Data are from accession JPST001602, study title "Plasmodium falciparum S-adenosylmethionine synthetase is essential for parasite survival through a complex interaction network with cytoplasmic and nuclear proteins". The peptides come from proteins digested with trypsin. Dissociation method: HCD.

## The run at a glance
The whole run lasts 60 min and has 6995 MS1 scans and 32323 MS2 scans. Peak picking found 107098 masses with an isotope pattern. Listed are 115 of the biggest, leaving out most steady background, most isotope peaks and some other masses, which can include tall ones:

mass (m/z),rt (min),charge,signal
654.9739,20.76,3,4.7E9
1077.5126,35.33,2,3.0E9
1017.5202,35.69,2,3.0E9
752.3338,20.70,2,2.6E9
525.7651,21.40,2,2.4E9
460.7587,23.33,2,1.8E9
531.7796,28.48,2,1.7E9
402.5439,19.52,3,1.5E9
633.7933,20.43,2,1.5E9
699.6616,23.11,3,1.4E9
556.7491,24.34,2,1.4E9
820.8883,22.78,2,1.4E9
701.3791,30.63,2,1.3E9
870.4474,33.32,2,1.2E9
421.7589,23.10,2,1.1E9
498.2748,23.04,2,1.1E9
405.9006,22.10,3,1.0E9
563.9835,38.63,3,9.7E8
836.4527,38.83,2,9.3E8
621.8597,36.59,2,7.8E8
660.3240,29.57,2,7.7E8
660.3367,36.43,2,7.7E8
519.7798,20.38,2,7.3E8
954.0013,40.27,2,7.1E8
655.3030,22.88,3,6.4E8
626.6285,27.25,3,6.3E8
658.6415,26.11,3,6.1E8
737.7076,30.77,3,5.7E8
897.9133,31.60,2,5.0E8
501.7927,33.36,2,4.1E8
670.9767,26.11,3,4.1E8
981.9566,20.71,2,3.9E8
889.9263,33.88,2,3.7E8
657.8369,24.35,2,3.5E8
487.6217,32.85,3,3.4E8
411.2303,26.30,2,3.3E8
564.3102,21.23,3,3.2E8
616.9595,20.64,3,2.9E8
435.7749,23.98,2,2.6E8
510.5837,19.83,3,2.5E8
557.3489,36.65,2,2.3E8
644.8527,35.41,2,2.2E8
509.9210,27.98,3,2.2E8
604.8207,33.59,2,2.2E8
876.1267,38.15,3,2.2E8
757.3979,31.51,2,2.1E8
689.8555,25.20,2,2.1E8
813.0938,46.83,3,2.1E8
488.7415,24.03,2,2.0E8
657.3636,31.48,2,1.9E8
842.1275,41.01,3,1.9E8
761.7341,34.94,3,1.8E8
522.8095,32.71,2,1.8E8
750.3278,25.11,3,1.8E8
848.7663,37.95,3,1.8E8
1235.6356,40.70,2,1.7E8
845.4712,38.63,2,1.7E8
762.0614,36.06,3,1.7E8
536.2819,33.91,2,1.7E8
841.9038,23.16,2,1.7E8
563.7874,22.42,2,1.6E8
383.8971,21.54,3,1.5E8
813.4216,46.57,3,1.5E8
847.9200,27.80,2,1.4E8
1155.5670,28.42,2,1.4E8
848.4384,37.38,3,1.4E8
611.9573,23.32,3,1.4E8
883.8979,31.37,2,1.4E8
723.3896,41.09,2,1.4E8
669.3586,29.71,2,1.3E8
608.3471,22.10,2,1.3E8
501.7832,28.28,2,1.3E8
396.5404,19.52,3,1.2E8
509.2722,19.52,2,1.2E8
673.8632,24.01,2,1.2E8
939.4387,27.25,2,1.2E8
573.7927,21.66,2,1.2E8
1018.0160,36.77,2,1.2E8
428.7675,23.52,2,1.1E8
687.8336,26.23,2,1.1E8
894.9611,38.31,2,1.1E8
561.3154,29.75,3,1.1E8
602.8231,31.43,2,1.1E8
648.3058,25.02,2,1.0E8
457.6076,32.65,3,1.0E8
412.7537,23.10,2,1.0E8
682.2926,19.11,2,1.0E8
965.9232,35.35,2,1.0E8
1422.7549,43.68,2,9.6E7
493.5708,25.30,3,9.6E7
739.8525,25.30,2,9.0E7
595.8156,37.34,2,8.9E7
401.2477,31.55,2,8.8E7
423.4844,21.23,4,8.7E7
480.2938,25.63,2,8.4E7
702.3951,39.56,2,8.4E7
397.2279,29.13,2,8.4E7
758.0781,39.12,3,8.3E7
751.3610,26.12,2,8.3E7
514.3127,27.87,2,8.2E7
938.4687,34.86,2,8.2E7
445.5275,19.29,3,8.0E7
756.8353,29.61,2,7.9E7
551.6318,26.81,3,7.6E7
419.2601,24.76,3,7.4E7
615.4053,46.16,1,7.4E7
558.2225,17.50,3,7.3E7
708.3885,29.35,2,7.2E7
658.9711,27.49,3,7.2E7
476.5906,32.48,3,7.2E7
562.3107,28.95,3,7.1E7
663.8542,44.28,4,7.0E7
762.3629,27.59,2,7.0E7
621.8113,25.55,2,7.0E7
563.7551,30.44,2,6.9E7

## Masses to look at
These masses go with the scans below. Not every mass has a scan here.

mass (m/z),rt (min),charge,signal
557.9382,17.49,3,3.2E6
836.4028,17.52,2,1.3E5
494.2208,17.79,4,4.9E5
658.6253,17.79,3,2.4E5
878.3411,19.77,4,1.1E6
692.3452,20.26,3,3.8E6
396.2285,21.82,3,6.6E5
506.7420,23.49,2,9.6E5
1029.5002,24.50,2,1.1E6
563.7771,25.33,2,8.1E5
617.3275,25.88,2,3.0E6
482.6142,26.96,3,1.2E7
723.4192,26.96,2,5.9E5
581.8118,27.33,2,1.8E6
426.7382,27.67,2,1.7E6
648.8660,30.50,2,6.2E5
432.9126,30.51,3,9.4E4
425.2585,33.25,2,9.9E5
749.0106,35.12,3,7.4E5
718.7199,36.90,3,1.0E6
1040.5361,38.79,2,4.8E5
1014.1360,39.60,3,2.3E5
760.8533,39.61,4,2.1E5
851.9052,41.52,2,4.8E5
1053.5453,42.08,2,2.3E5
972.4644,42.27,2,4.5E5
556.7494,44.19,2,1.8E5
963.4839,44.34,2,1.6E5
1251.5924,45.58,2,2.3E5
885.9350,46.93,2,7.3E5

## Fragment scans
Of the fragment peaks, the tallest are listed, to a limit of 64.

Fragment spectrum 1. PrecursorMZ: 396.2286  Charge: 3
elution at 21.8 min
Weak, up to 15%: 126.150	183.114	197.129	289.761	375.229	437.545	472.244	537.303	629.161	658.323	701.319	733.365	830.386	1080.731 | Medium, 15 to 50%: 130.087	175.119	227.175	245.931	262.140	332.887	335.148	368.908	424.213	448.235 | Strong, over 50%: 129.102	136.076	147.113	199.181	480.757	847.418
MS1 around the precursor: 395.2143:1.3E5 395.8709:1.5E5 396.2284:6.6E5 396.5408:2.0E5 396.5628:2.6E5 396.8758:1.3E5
Explained peaks:
- y1, 147.113
- y2, 262.140
- y3, 375.229
- y6, 733.365
- y7, 847.418
- y7^2, 424.213
- y8^2, 480.757
- y9^2, 537.303
- b2, 227.175
- y1-H2O, 129.102
- y1-NH3, 130.087
- y4-H2O, 472.244
- y7-NH3, 830.386
- a2, 199.181
Peptide call: ILLNDKDIDK
How sure: 0.99

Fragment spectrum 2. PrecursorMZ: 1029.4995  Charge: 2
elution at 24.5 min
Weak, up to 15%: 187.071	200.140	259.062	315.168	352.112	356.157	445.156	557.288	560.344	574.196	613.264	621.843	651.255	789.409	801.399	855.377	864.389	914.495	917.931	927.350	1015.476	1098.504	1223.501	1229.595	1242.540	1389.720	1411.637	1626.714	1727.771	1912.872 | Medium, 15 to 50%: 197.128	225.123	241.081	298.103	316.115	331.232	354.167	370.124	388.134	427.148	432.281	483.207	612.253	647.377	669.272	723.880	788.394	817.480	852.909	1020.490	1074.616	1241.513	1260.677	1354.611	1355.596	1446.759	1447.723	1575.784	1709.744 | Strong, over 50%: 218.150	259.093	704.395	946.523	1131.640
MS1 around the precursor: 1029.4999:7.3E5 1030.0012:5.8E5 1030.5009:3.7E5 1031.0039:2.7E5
Explained peaks:
- y2, 218.150
- y3, 331.232
- y4, 432.281
- y5, 560.344
- y6, 647.377
- y7, 704.395
- y8, 817.480
- y9, 946.523
- y10, 1074.616
- y11, 1131.640
- y12, 1260.677
- y13, 1389.720
- y14, 1446.759
- y14^2, 723.880
- y15, 1575.784
- y15^2, 788.394
- y16^2, 852.909
- b2, 225.123
- b3, 354.167
- b4, 483.207
- b5, 612.253
- b6, 669.272
- b8, 927.350
- b11, 1241.513
- b12, 1354.611
- b13, 1411.637
- b15, 1626.714
- b16, 1727.771
- b16^2, 864.389
- y2-H2O, 200.140
- y12-H2O^2, 621.843
- b6-H2O, 651.255
- b11-H2O, 1223.501
- b16-H2O, 1709.744
- b16-H2O^2, 855.377
- a2, 197.128
- prec-H2O^2, 1020.490
- internal EG, 187.071
- internal EE-H2O, 241.081
- internal EE, 259.093
- internal EEG-H2O, 298.103
- internal EGK, 315.168
- internal EEG, 316.115
- internal EEE-H2O, 370.124
- internal EEE, 388.134
- internal EEEG, 445.156
Peptide call: [Gln->pyro-Glu]-QIEEEGEEGKELGSQTIAK
How sure: 0.99

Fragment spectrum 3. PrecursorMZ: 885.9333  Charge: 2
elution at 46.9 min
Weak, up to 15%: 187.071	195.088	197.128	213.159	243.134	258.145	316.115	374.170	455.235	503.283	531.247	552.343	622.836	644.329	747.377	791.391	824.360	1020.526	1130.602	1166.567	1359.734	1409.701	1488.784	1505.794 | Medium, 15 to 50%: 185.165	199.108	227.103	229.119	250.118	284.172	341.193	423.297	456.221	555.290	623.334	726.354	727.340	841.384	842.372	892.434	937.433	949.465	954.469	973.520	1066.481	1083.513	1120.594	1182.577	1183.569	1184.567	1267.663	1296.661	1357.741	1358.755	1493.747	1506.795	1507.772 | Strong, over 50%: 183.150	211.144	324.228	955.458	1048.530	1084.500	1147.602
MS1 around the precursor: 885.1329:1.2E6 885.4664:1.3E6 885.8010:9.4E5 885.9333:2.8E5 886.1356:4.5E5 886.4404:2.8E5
Explained peaks:
- y4, 503.283
- y8, 973.520
- y9, 1120.594
- y10, 1267.663
- y12, 1493.747
- y12^2, 747.377
- a2, 250.118
Peptide call: NYPEFFEDILNEIK
How sure: 0.90
Probable second peptide in the scan: SKGEELFTGVVPILVELDGDVNGHK/3 at m/z 884.80, with y2 284.172, y3 341.193, y4 455.235, b6 644.329, y7 726.354, b7 791.391, y8 841.384, b9 949.465, y9 954.469, b10 1048.530, y10 1083.513, b11 1147.602, y11 1182.577, b13 1357.741, y14 1505.794

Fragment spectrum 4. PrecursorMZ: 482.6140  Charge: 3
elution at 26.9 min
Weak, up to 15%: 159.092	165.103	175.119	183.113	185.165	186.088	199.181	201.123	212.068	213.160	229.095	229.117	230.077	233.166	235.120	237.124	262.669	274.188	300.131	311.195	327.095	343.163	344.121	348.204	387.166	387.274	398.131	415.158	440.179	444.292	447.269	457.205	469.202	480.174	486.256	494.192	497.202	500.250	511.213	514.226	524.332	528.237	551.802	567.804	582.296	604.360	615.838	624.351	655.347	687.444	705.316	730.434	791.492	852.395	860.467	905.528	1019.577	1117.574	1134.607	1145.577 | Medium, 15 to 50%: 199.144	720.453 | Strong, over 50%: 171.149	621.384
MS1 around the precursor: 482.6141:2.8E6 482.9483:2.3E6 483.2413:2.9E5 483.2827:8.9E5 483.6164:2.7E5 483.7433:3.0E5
Explained peaks:
- y1, 175.119
- y2, 274.188
- y3, 387.274
- y4, 524.332
- y4^2, 262.669
- y5, 621.384
- y5^2, 311.195
- y6, 720.453
- y7, 791.492
- y8, 905.528
- y9, 1019.577
- y10, 1134.607
- y10^2, 567.804
- y11^2, 624.351
- b2, 199.144
- b6, 655.347
- y5-NH3, 604.360
- y10-NH3, 1117.574
- y11-NH3^2, 615.838
- a2, 171.149
- internal VI-CO, 185.165
- internal NA, 186.088
- internal ID-CO, 201.123
- internal VI, 213.160
- internal NN, 229.095
- internal ID, 229.117
- internal DN, 230.077
- internal PH, 235.120
- internal NNA, 300.131
- internal IDN, 343.163
- internal DNN, 344.121
- internal PHL, 348.204
- internal DNNA, 415.158
- internal IDNN, 457.205
Peptide call: VVIDNNAVPHLVR
How sure: 0.99

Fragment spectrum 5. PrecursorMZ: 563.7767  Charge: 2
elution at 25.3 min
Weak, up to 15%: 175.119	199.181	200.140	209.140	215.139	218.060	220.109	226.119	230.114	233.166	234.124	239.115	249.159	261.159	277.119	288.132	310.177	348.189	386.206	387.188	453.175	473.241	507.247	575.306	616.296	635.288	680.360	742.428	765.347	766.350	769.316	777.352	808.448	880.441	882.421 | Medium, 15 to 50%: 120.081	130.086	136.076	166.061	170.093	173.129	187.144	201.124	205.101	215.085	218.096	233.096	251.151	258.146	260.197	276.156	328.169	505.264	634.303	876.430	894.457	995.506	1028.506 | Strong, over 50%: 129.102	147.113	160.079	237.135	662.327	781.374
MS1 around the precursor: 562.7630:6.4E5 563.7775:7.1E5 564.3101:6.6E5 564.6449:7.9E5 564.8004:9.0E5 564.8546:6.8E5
Explained peaks:
- y1, 147.113
- y2, 276.156
- y4, 505.264
- y5, 634.303
- y6, 781.374
- y7, 894.457
- y8, 995.506
- b2, 233.096
- y1-H2O, 129.102
- y1-NH3, 130.086
- y2-H2O, 258.146
- y3-H2O, 386.206
- y3-NH3, 387.188
- y5-H2O, 616.296
- b2-H2O, 215.085
- b3-H2O, 328.169
- a2, 205.101
- internal TI-CO, 187.144
- internal TI, 215.139
- internal TQ, 230.114
- internal IF-CO, 233.166
- internal IF, 261.159
- internal FE, 277.119
- imm. F, 120.081
Peptide call: MTIFETQEK
How sure: 0.99

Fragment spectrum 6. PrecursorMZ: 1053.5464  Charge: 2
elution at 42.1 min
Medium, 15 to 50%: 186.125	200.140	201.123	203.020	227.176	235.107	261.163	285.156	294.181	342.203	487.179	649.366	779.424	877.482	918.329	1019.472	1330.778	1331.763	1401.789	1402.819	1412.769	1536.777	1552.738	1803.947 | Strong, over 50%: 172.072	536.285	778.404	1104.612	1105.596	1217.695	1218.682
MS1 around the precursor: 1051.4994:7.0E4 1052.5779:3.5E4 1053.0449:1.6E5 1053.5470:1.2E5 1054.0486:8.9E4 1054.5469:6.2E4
Explained peaks:
- y2, 294.181
- y4, 536.285
- y5, 649.366
- y6, 778.404
- y7, 877.482
- y9, 1104.612
- y10, 1217.695
- y11, 1330.778
- b2, 172.072
- b3, 285.156
- internal IL, 227.176
- internal LVE, 342.203
Peptide call: GNIC[Carbamidomethyl]DGSAILNLVEINQFK picked at isotope +1
How sure: 0.98

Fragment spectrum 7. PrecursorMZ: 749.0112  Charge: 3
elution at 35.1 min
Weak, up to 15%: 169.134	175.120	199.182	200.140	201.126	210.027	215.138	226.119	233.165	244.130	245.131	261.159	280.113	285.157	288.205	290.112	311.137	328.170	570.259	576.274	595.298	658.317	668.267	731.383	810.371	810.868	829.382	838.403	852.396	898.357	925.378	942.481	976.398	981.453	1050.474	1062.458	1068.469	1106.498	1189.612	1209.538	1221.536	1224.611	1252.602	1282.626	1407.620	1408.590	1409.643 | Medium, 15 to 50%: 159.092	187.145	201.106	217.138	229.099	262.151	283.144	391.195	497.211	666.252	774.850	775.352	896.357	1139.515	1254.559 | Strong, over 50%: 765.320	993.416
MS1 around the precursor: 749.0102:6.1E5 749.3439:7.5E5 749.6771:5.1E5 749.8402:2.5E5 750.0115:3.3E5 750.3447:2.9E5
Explained peaks:
- y1, 175.120
- y2, 262.151
- y3, 391.195
- y5, 666.252
- y6, 765.320
- y7, 896.357
- y8, 993.416
- y8^2, 497.211
- y9, 1106.498
- y10, 1221.536
- y11, 1407.620
- b2, 311.137
- b5, 595.298
- b7, 838.403
- b9, 1139.515
- b9^2, 570.259
- b10, 1252.602
- y8-NH3, 976.398
- a2, 283.144
- a10, 1224.611
- internal PM-CO, 201.106
- internal PM, 229.099
- internal DK, 244.130
- internal GNL, 285.157
- internal PMV, 328.170
- imm. W, 159.092
Peptide call: FYGNLDKWDIPMVC[Carbamidomethyl]DESR
How sure: 0.99

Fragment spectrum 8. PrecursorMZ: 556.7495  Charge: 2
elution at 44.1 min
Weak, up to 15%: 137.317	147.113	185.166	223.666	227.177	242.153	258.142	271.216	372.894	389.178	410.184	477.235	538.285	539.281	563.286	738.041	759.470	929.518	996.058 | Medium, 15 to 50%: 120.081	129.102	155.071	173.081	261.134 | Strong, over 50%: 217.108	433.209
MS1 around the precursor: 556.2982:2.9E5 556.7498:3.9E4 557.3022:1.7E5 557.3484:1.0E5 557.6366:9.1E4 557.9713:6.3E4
Explained peaks: no assignments
Peptide call: none found

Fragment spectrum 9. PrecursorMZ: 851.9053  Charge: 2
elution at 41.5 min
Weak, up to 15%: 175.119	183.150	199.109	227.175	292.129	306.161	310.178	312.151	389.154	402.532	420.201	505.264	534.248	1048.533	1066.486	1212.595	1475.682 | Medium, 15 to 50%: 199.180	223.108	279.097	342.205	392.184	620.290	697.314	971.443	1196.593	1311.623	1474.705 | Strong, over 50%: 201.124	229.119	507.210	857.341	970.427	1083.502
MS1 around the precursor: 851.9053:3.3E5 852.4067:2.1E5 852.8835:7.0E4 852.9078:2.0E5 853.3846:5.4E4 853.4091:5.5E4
Explained peaks:
- y1, 175.119
- y2, 306.161
- y3, 420.201
- y4, 534.248
- y5, 697.314
- y6, 857.341
- y7, 970.427
- y8, 1083.502
- y9, 1196.593
- y10, 1311.623
- y11, 1474.705
- b2, 229.119
- b3, 392.184
- b4, 507.210
- b5, 620.290
- y8-NH3, 1066.486
- a2, 201.124
- internal IL-CO, 199.180
- internal IL, 227.175
- internal YD, 279.097
- internal DIL, 342.205
- internal IYDI, 505.264
Peptide call: DIYDILLC[Carbamidomethyl]YNNMR
How sure: 0.99

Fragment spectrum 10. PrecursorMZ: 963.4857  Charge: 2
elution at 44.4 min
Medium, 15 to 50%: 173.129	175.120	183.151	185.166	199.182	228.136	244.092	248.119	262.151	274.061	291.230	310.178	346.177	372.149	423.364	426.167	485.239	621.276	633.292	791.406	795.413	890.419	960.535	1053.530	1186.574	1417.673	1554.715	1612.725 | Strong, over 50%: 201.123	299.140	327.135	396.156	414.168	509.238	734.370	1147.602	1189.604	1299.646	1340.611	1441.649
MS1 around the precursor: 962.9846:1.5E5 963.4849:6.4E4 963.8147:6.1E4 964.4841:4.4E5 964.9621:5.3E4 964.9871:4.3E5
Explained peaks: no assignments
Peptide call: none found

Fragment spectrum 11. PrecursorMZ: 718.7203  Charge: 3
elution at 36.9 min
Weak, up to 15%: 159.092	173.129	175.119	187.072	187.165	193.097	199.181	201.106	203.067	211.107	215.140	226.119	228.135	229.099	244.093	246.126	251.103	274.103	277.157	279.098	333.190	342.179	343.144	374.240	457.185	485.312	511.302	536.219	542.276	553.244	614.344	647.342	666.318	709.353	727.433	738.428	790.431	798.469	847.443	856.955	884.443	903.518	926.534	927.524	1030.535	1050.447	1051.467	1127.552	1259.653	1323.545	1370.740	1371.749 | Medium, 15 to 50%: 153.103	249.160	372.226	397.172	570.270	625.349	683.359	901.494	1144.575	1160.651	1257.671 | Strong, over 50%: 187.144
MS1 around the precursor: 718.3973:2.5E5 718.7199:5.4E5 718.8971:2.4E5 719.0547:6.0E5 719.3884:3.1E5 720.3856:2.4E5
Explained peaks:
- y3, 374.240
- y4, 511.302
- y5, 625.349
- y6, 738.428
- y7, 901.494
- y8, 1030.535
- y9, 1144.575
- y10, 1257.671
- y11, 1370.740
- y16^3, 647.342
- b2, 215.140
- y9-NH3, 1127.552
- y13-H2O^2, 790.431
- y14-H2O^2, 847.443
- a2, 187.144
- internal NNL, 342.179
- internal PMN, 343.144
- internal PMNN, 457.185
- internal PMNNL, 570.270
- internal PMNNLI, 683.359
- y11 13C, 1371.749
Peptide call: TLPMNNLIINEYINHNIK
How sure: 0.99

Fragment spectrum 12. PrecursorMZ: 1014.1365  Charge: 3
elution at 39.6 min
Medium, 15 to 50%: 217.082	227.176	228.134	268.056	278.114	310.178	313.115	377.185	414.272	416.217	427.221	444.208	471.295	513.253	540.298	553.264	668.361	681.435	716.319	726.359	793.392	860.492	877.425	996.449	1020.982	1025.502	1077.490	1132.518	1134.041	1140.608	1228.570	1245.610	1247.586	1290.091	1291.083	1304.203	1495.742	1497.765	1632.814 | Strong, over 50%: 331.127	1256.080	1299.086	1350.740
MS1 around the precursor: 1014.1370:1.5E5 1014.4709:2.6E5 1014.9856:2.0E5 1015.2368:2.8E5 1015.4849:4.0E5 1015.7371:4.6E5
Explained peaks:
- y2, 310.178
- y4, 553.264
- y5, 716.319
- y9, 1132.518
- y10, 1245.610
- y12, 1495.742
- y13, 1632.814
- y17^2, 1077.490
- y18^2, 1134.041
- y21^2, 1299.086
- b2, 217.082
- b3, 331.127
- b4, 444.208
- y10-NH3, 1228.570
- y21-H2O^2, 1290.091
- b3-H2O, 313.115
- a4, 416.217
- internal LI, 227.176
- internal NI, 228.134
- internal YN, 278.114
Peptide call: DTNISNEINDEYHHLISDITYNEYK
How sure: 0.99

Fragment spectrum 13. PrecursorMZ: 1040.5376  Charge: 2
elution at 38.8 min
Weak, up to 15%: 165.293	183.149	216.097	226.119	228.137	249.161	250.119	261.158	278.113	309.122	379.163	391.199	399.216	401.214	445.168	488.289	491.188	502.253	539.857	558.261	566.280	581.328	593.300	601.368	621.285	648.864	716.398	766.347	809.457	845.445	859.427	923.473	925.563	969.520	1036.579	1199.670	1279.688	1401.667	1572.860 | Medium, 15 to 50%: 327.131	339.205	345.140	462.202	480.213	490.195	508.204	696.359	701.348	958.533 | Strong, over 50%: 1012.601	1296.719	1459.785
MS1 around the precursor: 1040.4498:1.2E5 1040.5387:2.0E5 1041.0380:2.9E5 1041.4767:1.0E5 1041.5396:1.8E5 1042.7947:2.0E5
Explained peaks:
- y2, 261.158
- y4, 488.289
- y5, 601.368
- y6, 716.398
- y7, 845.445
- y8, 958.533
- y10, 1199.670
- y11, 1296.719
- y11^2, 648.864
- y12, 1459.785
- y13, 1572.860
- b3, 345.140
- b4, 508.204
- b5, 621.285
- y11-NH3, 1279.688
- b3-H2O, 327.131
- b4-H2O, 490.195
- b6-H2O, 766.347
- a4, 480.213
- a5, 593.300
- internal TN, 216.097
- internal PQ, 226.119
- internal IN, 228.137
- internal NY-CO, 250.119
- internal NY, 278.113
- internal PQI, 339.205
- internal TNY, 379.163
- internal NYI, 391.199
- internal PQIIE, 581.328
- internal PQIIED, 696.359
Peptide call: ETNYIYPQIIEDININK
How sure: 0.99

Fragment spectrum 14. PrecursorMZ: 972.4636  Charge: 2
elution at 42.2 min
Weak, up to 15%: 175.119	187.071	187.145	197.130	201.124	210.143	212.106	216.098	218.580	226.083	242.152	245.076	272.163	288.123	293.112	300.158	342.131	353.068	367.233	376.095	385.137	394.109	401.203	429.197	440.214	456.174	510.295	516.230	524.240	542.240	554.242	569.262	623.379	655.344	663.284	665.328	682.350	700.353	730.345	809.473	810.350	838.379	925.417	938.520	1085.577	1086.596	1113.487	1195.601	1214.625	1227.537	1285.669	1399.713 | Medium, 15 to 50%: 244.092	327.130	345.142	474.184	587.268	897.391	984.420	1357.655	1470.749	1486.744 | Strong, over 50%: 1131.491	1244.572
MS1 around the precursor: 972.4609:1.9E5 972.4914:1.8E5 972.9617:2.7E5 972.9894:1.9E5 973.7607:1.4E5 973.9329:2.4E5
Explained peaks:
- y1, 175.119
- y5, 663.284
- y6, 810.350
- y7, 897.391
- y8, 984.420
- y9, 1131.491
- y10, 1244.572
- y11, 1357.655
- y12, 1470.749
- b2, 187.071
- b5, 474.184
- b6, 587.268
- b7, 700.353
- y9-H2O, 1113.487
- y10-NH3, 1227.537
- b4-H2O, 385.137
- b5-H2O, 456.174
- b6-H2O, 569.262
- b7-H2O, 682.350
- a3, 288.123
- internal DE, 245.076
- internal SAL, 272.163
- internal ESAL, 401.203
Peptide call: ADESALLIFSSFNMNER
How sure: 0.99
Probable second peptide in the scan: NETLSNAEFESVLSYLK/2 at m/z 972.49, with b2 244.092, b3 345.142, y4 510.295, y5 623.379, y7 809.473, y8 938.520, y10 1214.625, y11 1285.669, y12 1399.713, y13 1486.744

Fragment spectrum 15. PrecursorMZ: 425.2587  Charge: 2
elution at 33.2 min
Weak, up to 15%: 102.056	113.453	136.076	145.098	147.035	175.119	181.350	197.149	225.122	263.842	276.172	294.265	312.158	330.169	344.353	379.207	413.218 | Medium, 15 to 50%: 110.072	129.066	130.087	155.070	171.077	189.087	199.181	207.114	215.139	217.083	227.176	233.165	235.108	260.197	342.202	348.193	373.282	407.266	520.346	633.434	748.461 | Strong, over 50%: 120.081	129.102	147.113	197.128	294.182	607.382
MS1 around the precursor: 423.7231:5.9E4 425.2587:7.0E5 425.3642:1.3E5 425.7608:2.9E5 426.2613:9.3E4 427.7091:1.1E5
Explained peaks:
- y1, 147.113
- y2, 294.182
- y3, 407.266
- y4, 520.346
- y5, 633.434
- y6, 748.461
- b2, 217.083
- b3, 330.169
- y1-H2O, 129.102
- y1-NH3, 130.087
- y2-H2O, 276.172
- b3-H2O, 312.158
- a2, 189.087
- internal LI-CO, 199.181
- internal LI, 227.176
- internal DLI, 342.202
- imm. F, 120.081
Peptide call: TDLILFK
How sure: 0.99

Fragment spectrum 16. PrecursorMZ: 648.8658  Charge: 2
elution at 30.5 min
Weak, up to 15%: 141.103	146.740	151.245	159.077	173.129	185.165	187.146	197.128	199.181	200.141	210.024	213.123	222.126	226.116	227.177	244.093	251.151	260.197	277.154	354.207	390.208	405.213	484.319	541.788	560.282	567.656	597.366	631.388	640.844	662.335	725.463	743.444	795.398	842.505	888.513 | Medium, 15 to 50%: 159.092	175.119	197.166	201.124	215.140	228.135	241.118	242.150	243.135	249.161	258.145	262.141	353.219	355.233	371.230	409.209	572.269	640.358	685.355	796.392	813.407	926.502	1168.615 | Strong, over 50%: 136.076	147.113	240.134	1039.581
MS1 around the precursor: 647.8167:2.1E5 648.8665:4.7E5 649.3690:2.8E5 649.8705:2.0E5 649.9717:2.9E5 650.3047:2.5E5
Explained peaks:
- y1, 147.113
- y2, 262.141
- y3, 409.209
- y4, 572.269
- y5, 685.355
- y6, 813.407
- y7, 926.502
- y8, 1039.581
- y9, 1168.615
- b2, 258.145
- b3, 371.230
- b4, 484.319
- b6, 725.463
- b7, 888.513
- y6-H2O, 795.398
- y6-NH3, 796.392
- b2-H2O, 240.134
- b2-NH3, 241.118
- b3-H2O, 353.219
- b3-NH3, 354.207
- prec-NH3^2, 640.358
- internal II-CO, 199.181
- internal EI-CO, 215.140
- internal II, 227.177
- internal IQ, 242.150
- internal EI, 243.135
- internal LY-CO, 249.161
- internal LY, 277.154
- internal IIQ, 355.233
- internal QLY, 405.213
- imm. Y, 136.076
Peptide call: KEIIQLYFDK
How sure: 0.99

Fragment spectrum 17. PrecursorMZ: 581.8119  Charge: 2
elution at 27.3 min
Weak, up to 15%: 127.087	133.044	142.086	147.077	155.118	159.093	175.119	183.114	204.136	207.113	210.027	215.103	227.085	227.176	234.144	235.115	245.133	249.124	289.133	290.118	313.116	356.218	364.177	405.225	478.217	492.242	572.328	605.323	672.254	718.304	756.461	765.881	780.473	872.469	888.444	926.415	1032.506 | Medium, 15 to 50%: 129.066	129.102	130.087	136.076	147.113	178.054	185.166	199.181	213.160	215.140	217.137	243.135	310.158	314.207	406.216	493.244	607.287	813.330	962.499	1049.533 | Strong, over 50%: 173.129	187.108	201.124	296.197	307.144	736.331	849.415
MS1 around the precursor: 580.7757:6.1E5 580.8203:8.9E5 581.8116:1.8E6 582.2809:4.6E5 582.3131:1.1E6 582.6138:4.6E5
Explained peaks:
- y1, 147.113
- y2, 307.144
- y3, 406.216
- y4, 493.244
- y5, 607.287
- y6, 736.331
- y7, 849.415
- y8, 962.499
- y9, 1049.533
- b2, 201.124
- b3, 314.207
- y1-H2O, 129.102
- y1-NH3, 130.087
- y2-H2O, 289.133
- y2-NH3, 290.118
- y9-NH3, 1032.506
- b2-H2O, 183.114
- b3-H2O, 296.197
- a2, 173.129
- internal SV, 187.108
- internal LL-CO, 199.181
- internal LE-CO, 215.140
- internal LL, 227.176
- internal LE, 243.135
- internal LLE, 356.218
- imm. C(cam), 133.044
Peptide call: LSLLENSVC[Carbamidomethyl]K
How sure: 0.99

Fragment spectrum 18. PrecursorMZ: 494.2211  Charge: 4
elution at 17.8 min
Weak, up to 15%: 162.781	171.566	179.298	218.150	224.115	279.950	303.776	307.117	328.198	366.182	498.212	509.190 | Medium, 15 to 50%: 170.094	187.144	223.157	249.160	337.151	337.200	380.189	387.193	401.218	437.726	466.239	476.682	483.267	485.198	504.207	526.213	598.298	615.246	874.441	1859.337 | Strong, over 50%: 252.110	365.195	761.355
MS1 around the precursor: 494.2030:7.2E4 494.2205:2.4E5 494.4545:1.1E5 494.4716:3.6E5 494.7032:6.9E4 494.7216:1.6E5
Explained peaks:
- y2, 218.150
- y4, 483.267
- y5, 598.298
- y6, 761.355
- y7, 874.441
- y7^2, 437.726
- b4, 526.213
- b8^2, 485.198
- y3-H2O, 328.198
- y4-NH3, 466.239
- b8-NH3^2, 476.682
- a4, 498.212
Peptide call: C[Carbamidomethyl]DIHQSNNMLYDHQAK
How sure: 0.90

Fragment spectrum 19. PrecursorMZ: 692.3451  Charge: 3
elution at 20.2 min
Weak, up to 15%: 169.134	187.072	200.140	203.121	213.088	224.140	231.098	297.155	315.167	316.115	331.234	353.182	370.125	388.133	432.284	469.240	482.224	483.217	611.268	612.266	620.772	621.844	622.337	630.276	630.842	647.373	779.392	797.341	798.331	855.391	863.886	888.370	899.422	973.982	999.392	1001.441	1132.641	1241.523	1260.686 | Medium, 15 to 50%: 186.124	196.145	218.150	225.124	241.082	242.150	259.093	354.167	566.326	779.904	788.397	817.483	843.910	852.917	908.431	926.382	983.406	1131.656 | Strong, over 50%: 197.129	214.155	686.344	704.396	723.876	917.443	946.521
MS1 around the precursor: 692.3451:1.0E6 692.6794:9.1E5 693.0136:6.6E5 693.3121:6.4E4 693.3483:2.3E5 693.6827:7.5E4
Compared with scan 2, the neutral mass is about 17.03 Da heavier. Shared peaks include scan 2's y6, y7, y8, y9, y12, y14^2, y15^2 and y16^2. Moved by the same mass: scan 2's b2 to 242.150.
Explained peaks:
- y2, 218.150
- y3, 331.234
- y4, 432.284
- y6, 647.373
- y7, 704.396
- y8, 817.483
- y9, 946.521
- y11^2, 566.326
- y12, 1260.686
- y12^2, 630.842
- y14^2, 723.876
- y15^2, 788.397
- y16^2, 852.917
- y17^2, 917.443
- y18^2, 973.982
- b2, 242.150
- y2-H2O, 200.140
- y12-H2O^2, 621.844
- y12-NH3^2, 622.337
- y15-H2O^2, 779.392
- y16-H2O^2, 843.910
- y17-H2O^2, 908.431
- b2-H2O, 224.140
- b2-NH3, 225.124
- b3-H2O, 353.182
- b3-NH3, 354.167
- b4-H2O, 482.224
- b4-NH3, 483.217
- b5-H2O, 611.268
- b7-H2O, 797.341
- b8-H2O, 926.382
- b9-H2O, 983.406
- b11-NH3, 1241.523
- b11-H2O^2, 620.772
- b16-H2O^2, 863.886
- a2, 214.155
- prec-H2O^3, 686.344
- internal GK, 186.124
- internal EG, 187.072
- internal EE-CO, 231.098
- internal EE-H2O, 241.082
- internal EE, 259.093
- internal EGK-H2O, 297.155
- internal EGK, 315.167
- internal EEG, 316.115
- internal EEE-H2O, 370.125
- internal EEE, 388.133
Peptide call: QIEEEGEEGKELGSQTIAK
How sure: 0.99

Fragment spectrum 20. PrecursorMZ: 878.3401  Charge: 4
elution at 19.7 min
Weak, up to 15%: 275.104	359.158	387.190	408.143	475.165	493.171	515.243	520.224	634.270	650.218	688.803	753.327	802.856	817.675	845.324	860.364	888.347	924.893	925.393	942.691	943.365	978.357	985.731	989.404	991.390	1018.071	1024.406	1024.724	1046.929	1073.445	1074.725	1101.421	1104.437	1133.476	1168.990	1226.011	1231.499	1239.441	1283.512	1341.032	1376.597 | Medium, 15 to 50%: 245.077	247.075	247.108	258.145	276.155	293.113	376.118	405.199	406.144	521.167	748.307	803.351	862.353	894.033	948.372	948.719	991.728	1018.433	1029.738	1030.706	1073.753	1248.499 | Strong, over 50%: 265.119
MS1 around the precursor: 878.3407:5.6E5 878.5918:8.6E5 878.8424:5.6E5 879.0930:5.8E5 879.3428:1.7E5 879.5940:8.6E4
Explained peaks:
- y2, 276.155
- y3, 405.199
- y4, 520.224
- y5, 634.270
- y6, 748.307
- y7, 862.353
- y9, 1018.433
- y10, 1133.476
- y11, 1248.499
- y12, 1376.597
- y12^2, 688.803
- y13^2, 753.327
- y14^2, 802.856
- y15^2, 860.364
- y16^2, 924.893
- y17^2, 989.404
- y18^2, 1046.929
- y19^2, 1104.437
- y23^3, 894.033
- y24^3, 948.372
- y25^3, 991.390
- y26^3, 1029.738
- b2, 293.113
- y2-H2O, 258.145
- y3-H2O, 387.190
- y7-NH3, 845.324
- b2-H2O, 275.104
- b3-H2O, 406.144
- b4-H2O, 521.167
- b5-H2O, 650.218
- a2, 265.119
- internal DE, 245.077
- internal MD, 247.075
- internal KDD, 359.158
- internal MDE, 376.118
- internal DEY, 408.143
- y14^2 13C, 803.351
- y16^2 13C, 925.393
- y25^3 13C, 991.728
Peptide call: EYMDEYDDNKDDEEDVEKDDGVNNNDEEK
How sure: 0.99

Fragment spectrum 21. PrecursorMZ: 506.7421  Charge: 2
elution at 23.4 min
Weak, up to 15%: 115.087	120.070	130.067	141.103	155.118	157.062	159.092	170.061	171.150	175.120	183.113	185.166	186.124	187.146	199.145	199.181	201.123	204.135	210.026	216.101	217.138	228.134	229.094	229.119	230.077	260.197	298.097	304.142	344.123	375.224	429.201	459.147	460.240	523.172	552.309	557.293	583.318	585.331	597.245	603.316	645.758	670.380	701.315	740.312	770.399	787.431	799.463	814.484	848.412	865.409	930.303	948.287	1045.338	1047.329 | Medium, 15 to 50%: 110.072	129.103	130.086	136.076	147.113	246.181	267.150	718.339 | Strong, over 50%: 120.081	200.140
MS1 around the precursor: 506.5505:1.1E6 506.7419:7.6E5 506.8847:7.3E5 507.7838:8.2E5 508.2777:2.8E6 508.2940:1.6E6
Explained peaks:
- y1, 147.113
- y2, 260.197
- y3, 375.224
- y5, 603.316
- y6, 718.339
- y7, 865.409
- y1-H2O, 129.103
- y1-NH3, 130.086
- y6-NH3, 701.315
- a2, 267.150
- internal DNN, 344.123
- internal DNND, 459.147
- imm. F, 120.081
Peptide call: FFDNNDLK
How sure: 0.99

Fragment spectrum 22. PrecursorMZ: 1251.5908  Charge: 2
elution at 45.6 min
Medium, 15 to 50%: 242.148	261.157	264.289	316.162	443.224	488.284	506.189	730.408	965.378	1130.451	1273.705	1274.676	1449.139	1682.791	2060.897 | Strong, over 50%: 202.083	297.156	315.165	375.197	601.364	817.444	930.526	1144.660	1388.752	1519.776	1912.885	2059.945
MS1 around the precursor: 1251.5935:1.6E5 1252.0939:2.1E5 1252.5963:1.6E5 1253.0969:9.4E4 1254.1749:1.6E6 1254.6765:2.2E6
Explained peaks:
- y2, 261.157
- y3, 375.197
- y4, 488.284
- y5, 601.364
- y6, 730.408
- y7, 817.444
- y8, 930.526
- y10, 1144.660
- y11, 1273.705
- y12, 1388.752
- y13, 1519.776
- y16, 1912.885
- y17, 2059.945
- b2, 202.083
- b3, 315.165
- b4, 443.224
- b3-H2O, 297.156
- internal IQ, 242.148
- internal QFDD, 506.189
Peptide call: NSIQFDDYMDETILSELINNK
How sure: 0.99

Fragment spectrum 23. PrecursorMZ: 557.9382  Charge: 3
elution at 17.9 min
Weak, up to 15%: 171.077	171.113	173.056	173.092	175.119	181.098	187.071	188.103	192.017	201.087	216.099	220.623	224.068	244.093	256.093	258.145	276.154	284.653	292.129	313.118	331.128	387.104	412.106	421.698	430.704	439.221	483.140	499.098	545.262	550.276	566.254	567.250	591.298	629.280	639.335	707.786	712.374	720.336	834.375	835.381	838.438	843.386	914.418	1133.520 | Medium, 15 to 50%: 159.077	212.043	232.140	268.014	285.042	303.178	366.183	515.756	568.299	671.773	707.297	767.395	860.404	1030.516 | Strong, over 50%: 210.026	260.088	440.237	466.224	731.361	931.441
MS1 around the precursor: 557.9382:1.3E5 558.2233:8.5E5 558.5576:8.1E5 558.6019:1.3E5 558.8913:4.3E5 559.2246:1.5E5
Explained peaks:
- y2, 276.154
- y3, 439.221
- y5, 639.335
- y7, 767.395
- y8, 838.438
- b7, 591.298
- b8, 720.336
- b9, 834.375
- y2-H2O, 258.145
Peptide call: YKGGAGGENAGASLYEK
How sure: 0.90

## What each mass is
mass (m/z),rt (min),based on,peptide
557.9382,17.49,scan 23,YKGGAGGENAGASLYEK
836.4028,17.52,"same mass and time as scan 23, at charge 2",YKGGAGGENAGASLYEK
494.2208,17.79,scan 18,C[Carbamidomethyl]DIHQSNNMLYDHQAK
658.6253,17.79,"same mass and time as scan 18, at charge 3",C[Carbamidomethyl]DIHQSNNMLYDHQAK
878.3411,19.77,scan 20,EYMDEYDDNKDDEEDVEKDDGVNNNDEEK
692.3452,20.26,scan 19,QIEEEGEEGKELGSQTIAK
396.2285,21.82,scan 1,ILLNDKDIDK
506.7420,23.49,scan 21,FFDNNDLK
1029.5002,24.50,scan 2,[Gln->pyro-Glu]-QIEEEGEEGKELGSQTIAK
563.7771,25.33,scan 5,MTIFETQEK
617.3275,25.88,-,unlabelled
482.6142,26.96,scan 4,VVIDNNAVPHLVR
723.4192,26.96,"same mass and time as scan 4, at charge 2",VVIDNNAVPHLVR
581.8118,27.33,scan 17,LSLLENSVC[Carbamidomethyl]K
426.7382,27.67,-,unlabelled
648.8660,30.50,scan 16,KEIIQLYFDK
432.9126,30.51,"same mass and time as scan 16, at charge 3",KEIIQLYFDK
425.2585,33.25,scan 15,TDLILFK
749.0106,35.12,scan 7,FYGNLDKWDIPMVC[Carbamidomethyl]DESR
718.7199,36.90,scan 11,TLPMNNLIINEYINHNIK
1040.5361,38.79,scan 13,ETNYIYPQIIEDININK
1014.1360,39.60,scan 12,DTNISNEINDEYHHLISDITYNEYK
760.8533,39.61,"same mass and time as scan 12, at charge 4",DTNISNEINDEYHHLISDITYNEYK
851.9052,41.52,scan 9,DIYDILLC[Carbamidomethyl]YNNMR
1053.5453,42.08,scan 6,GNIC[Carbamidomethyl]DGSAILNLVEINQFK picked at isotope +1
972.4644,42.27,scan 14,ADESALLIFSSFNMNER
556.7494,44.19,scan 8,unlabelled
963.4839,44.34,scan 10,unlabelled
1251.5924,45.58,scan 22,NSIQFDDYMDETILSELINNK
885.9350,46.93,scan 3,NYPEFFEDILNEIK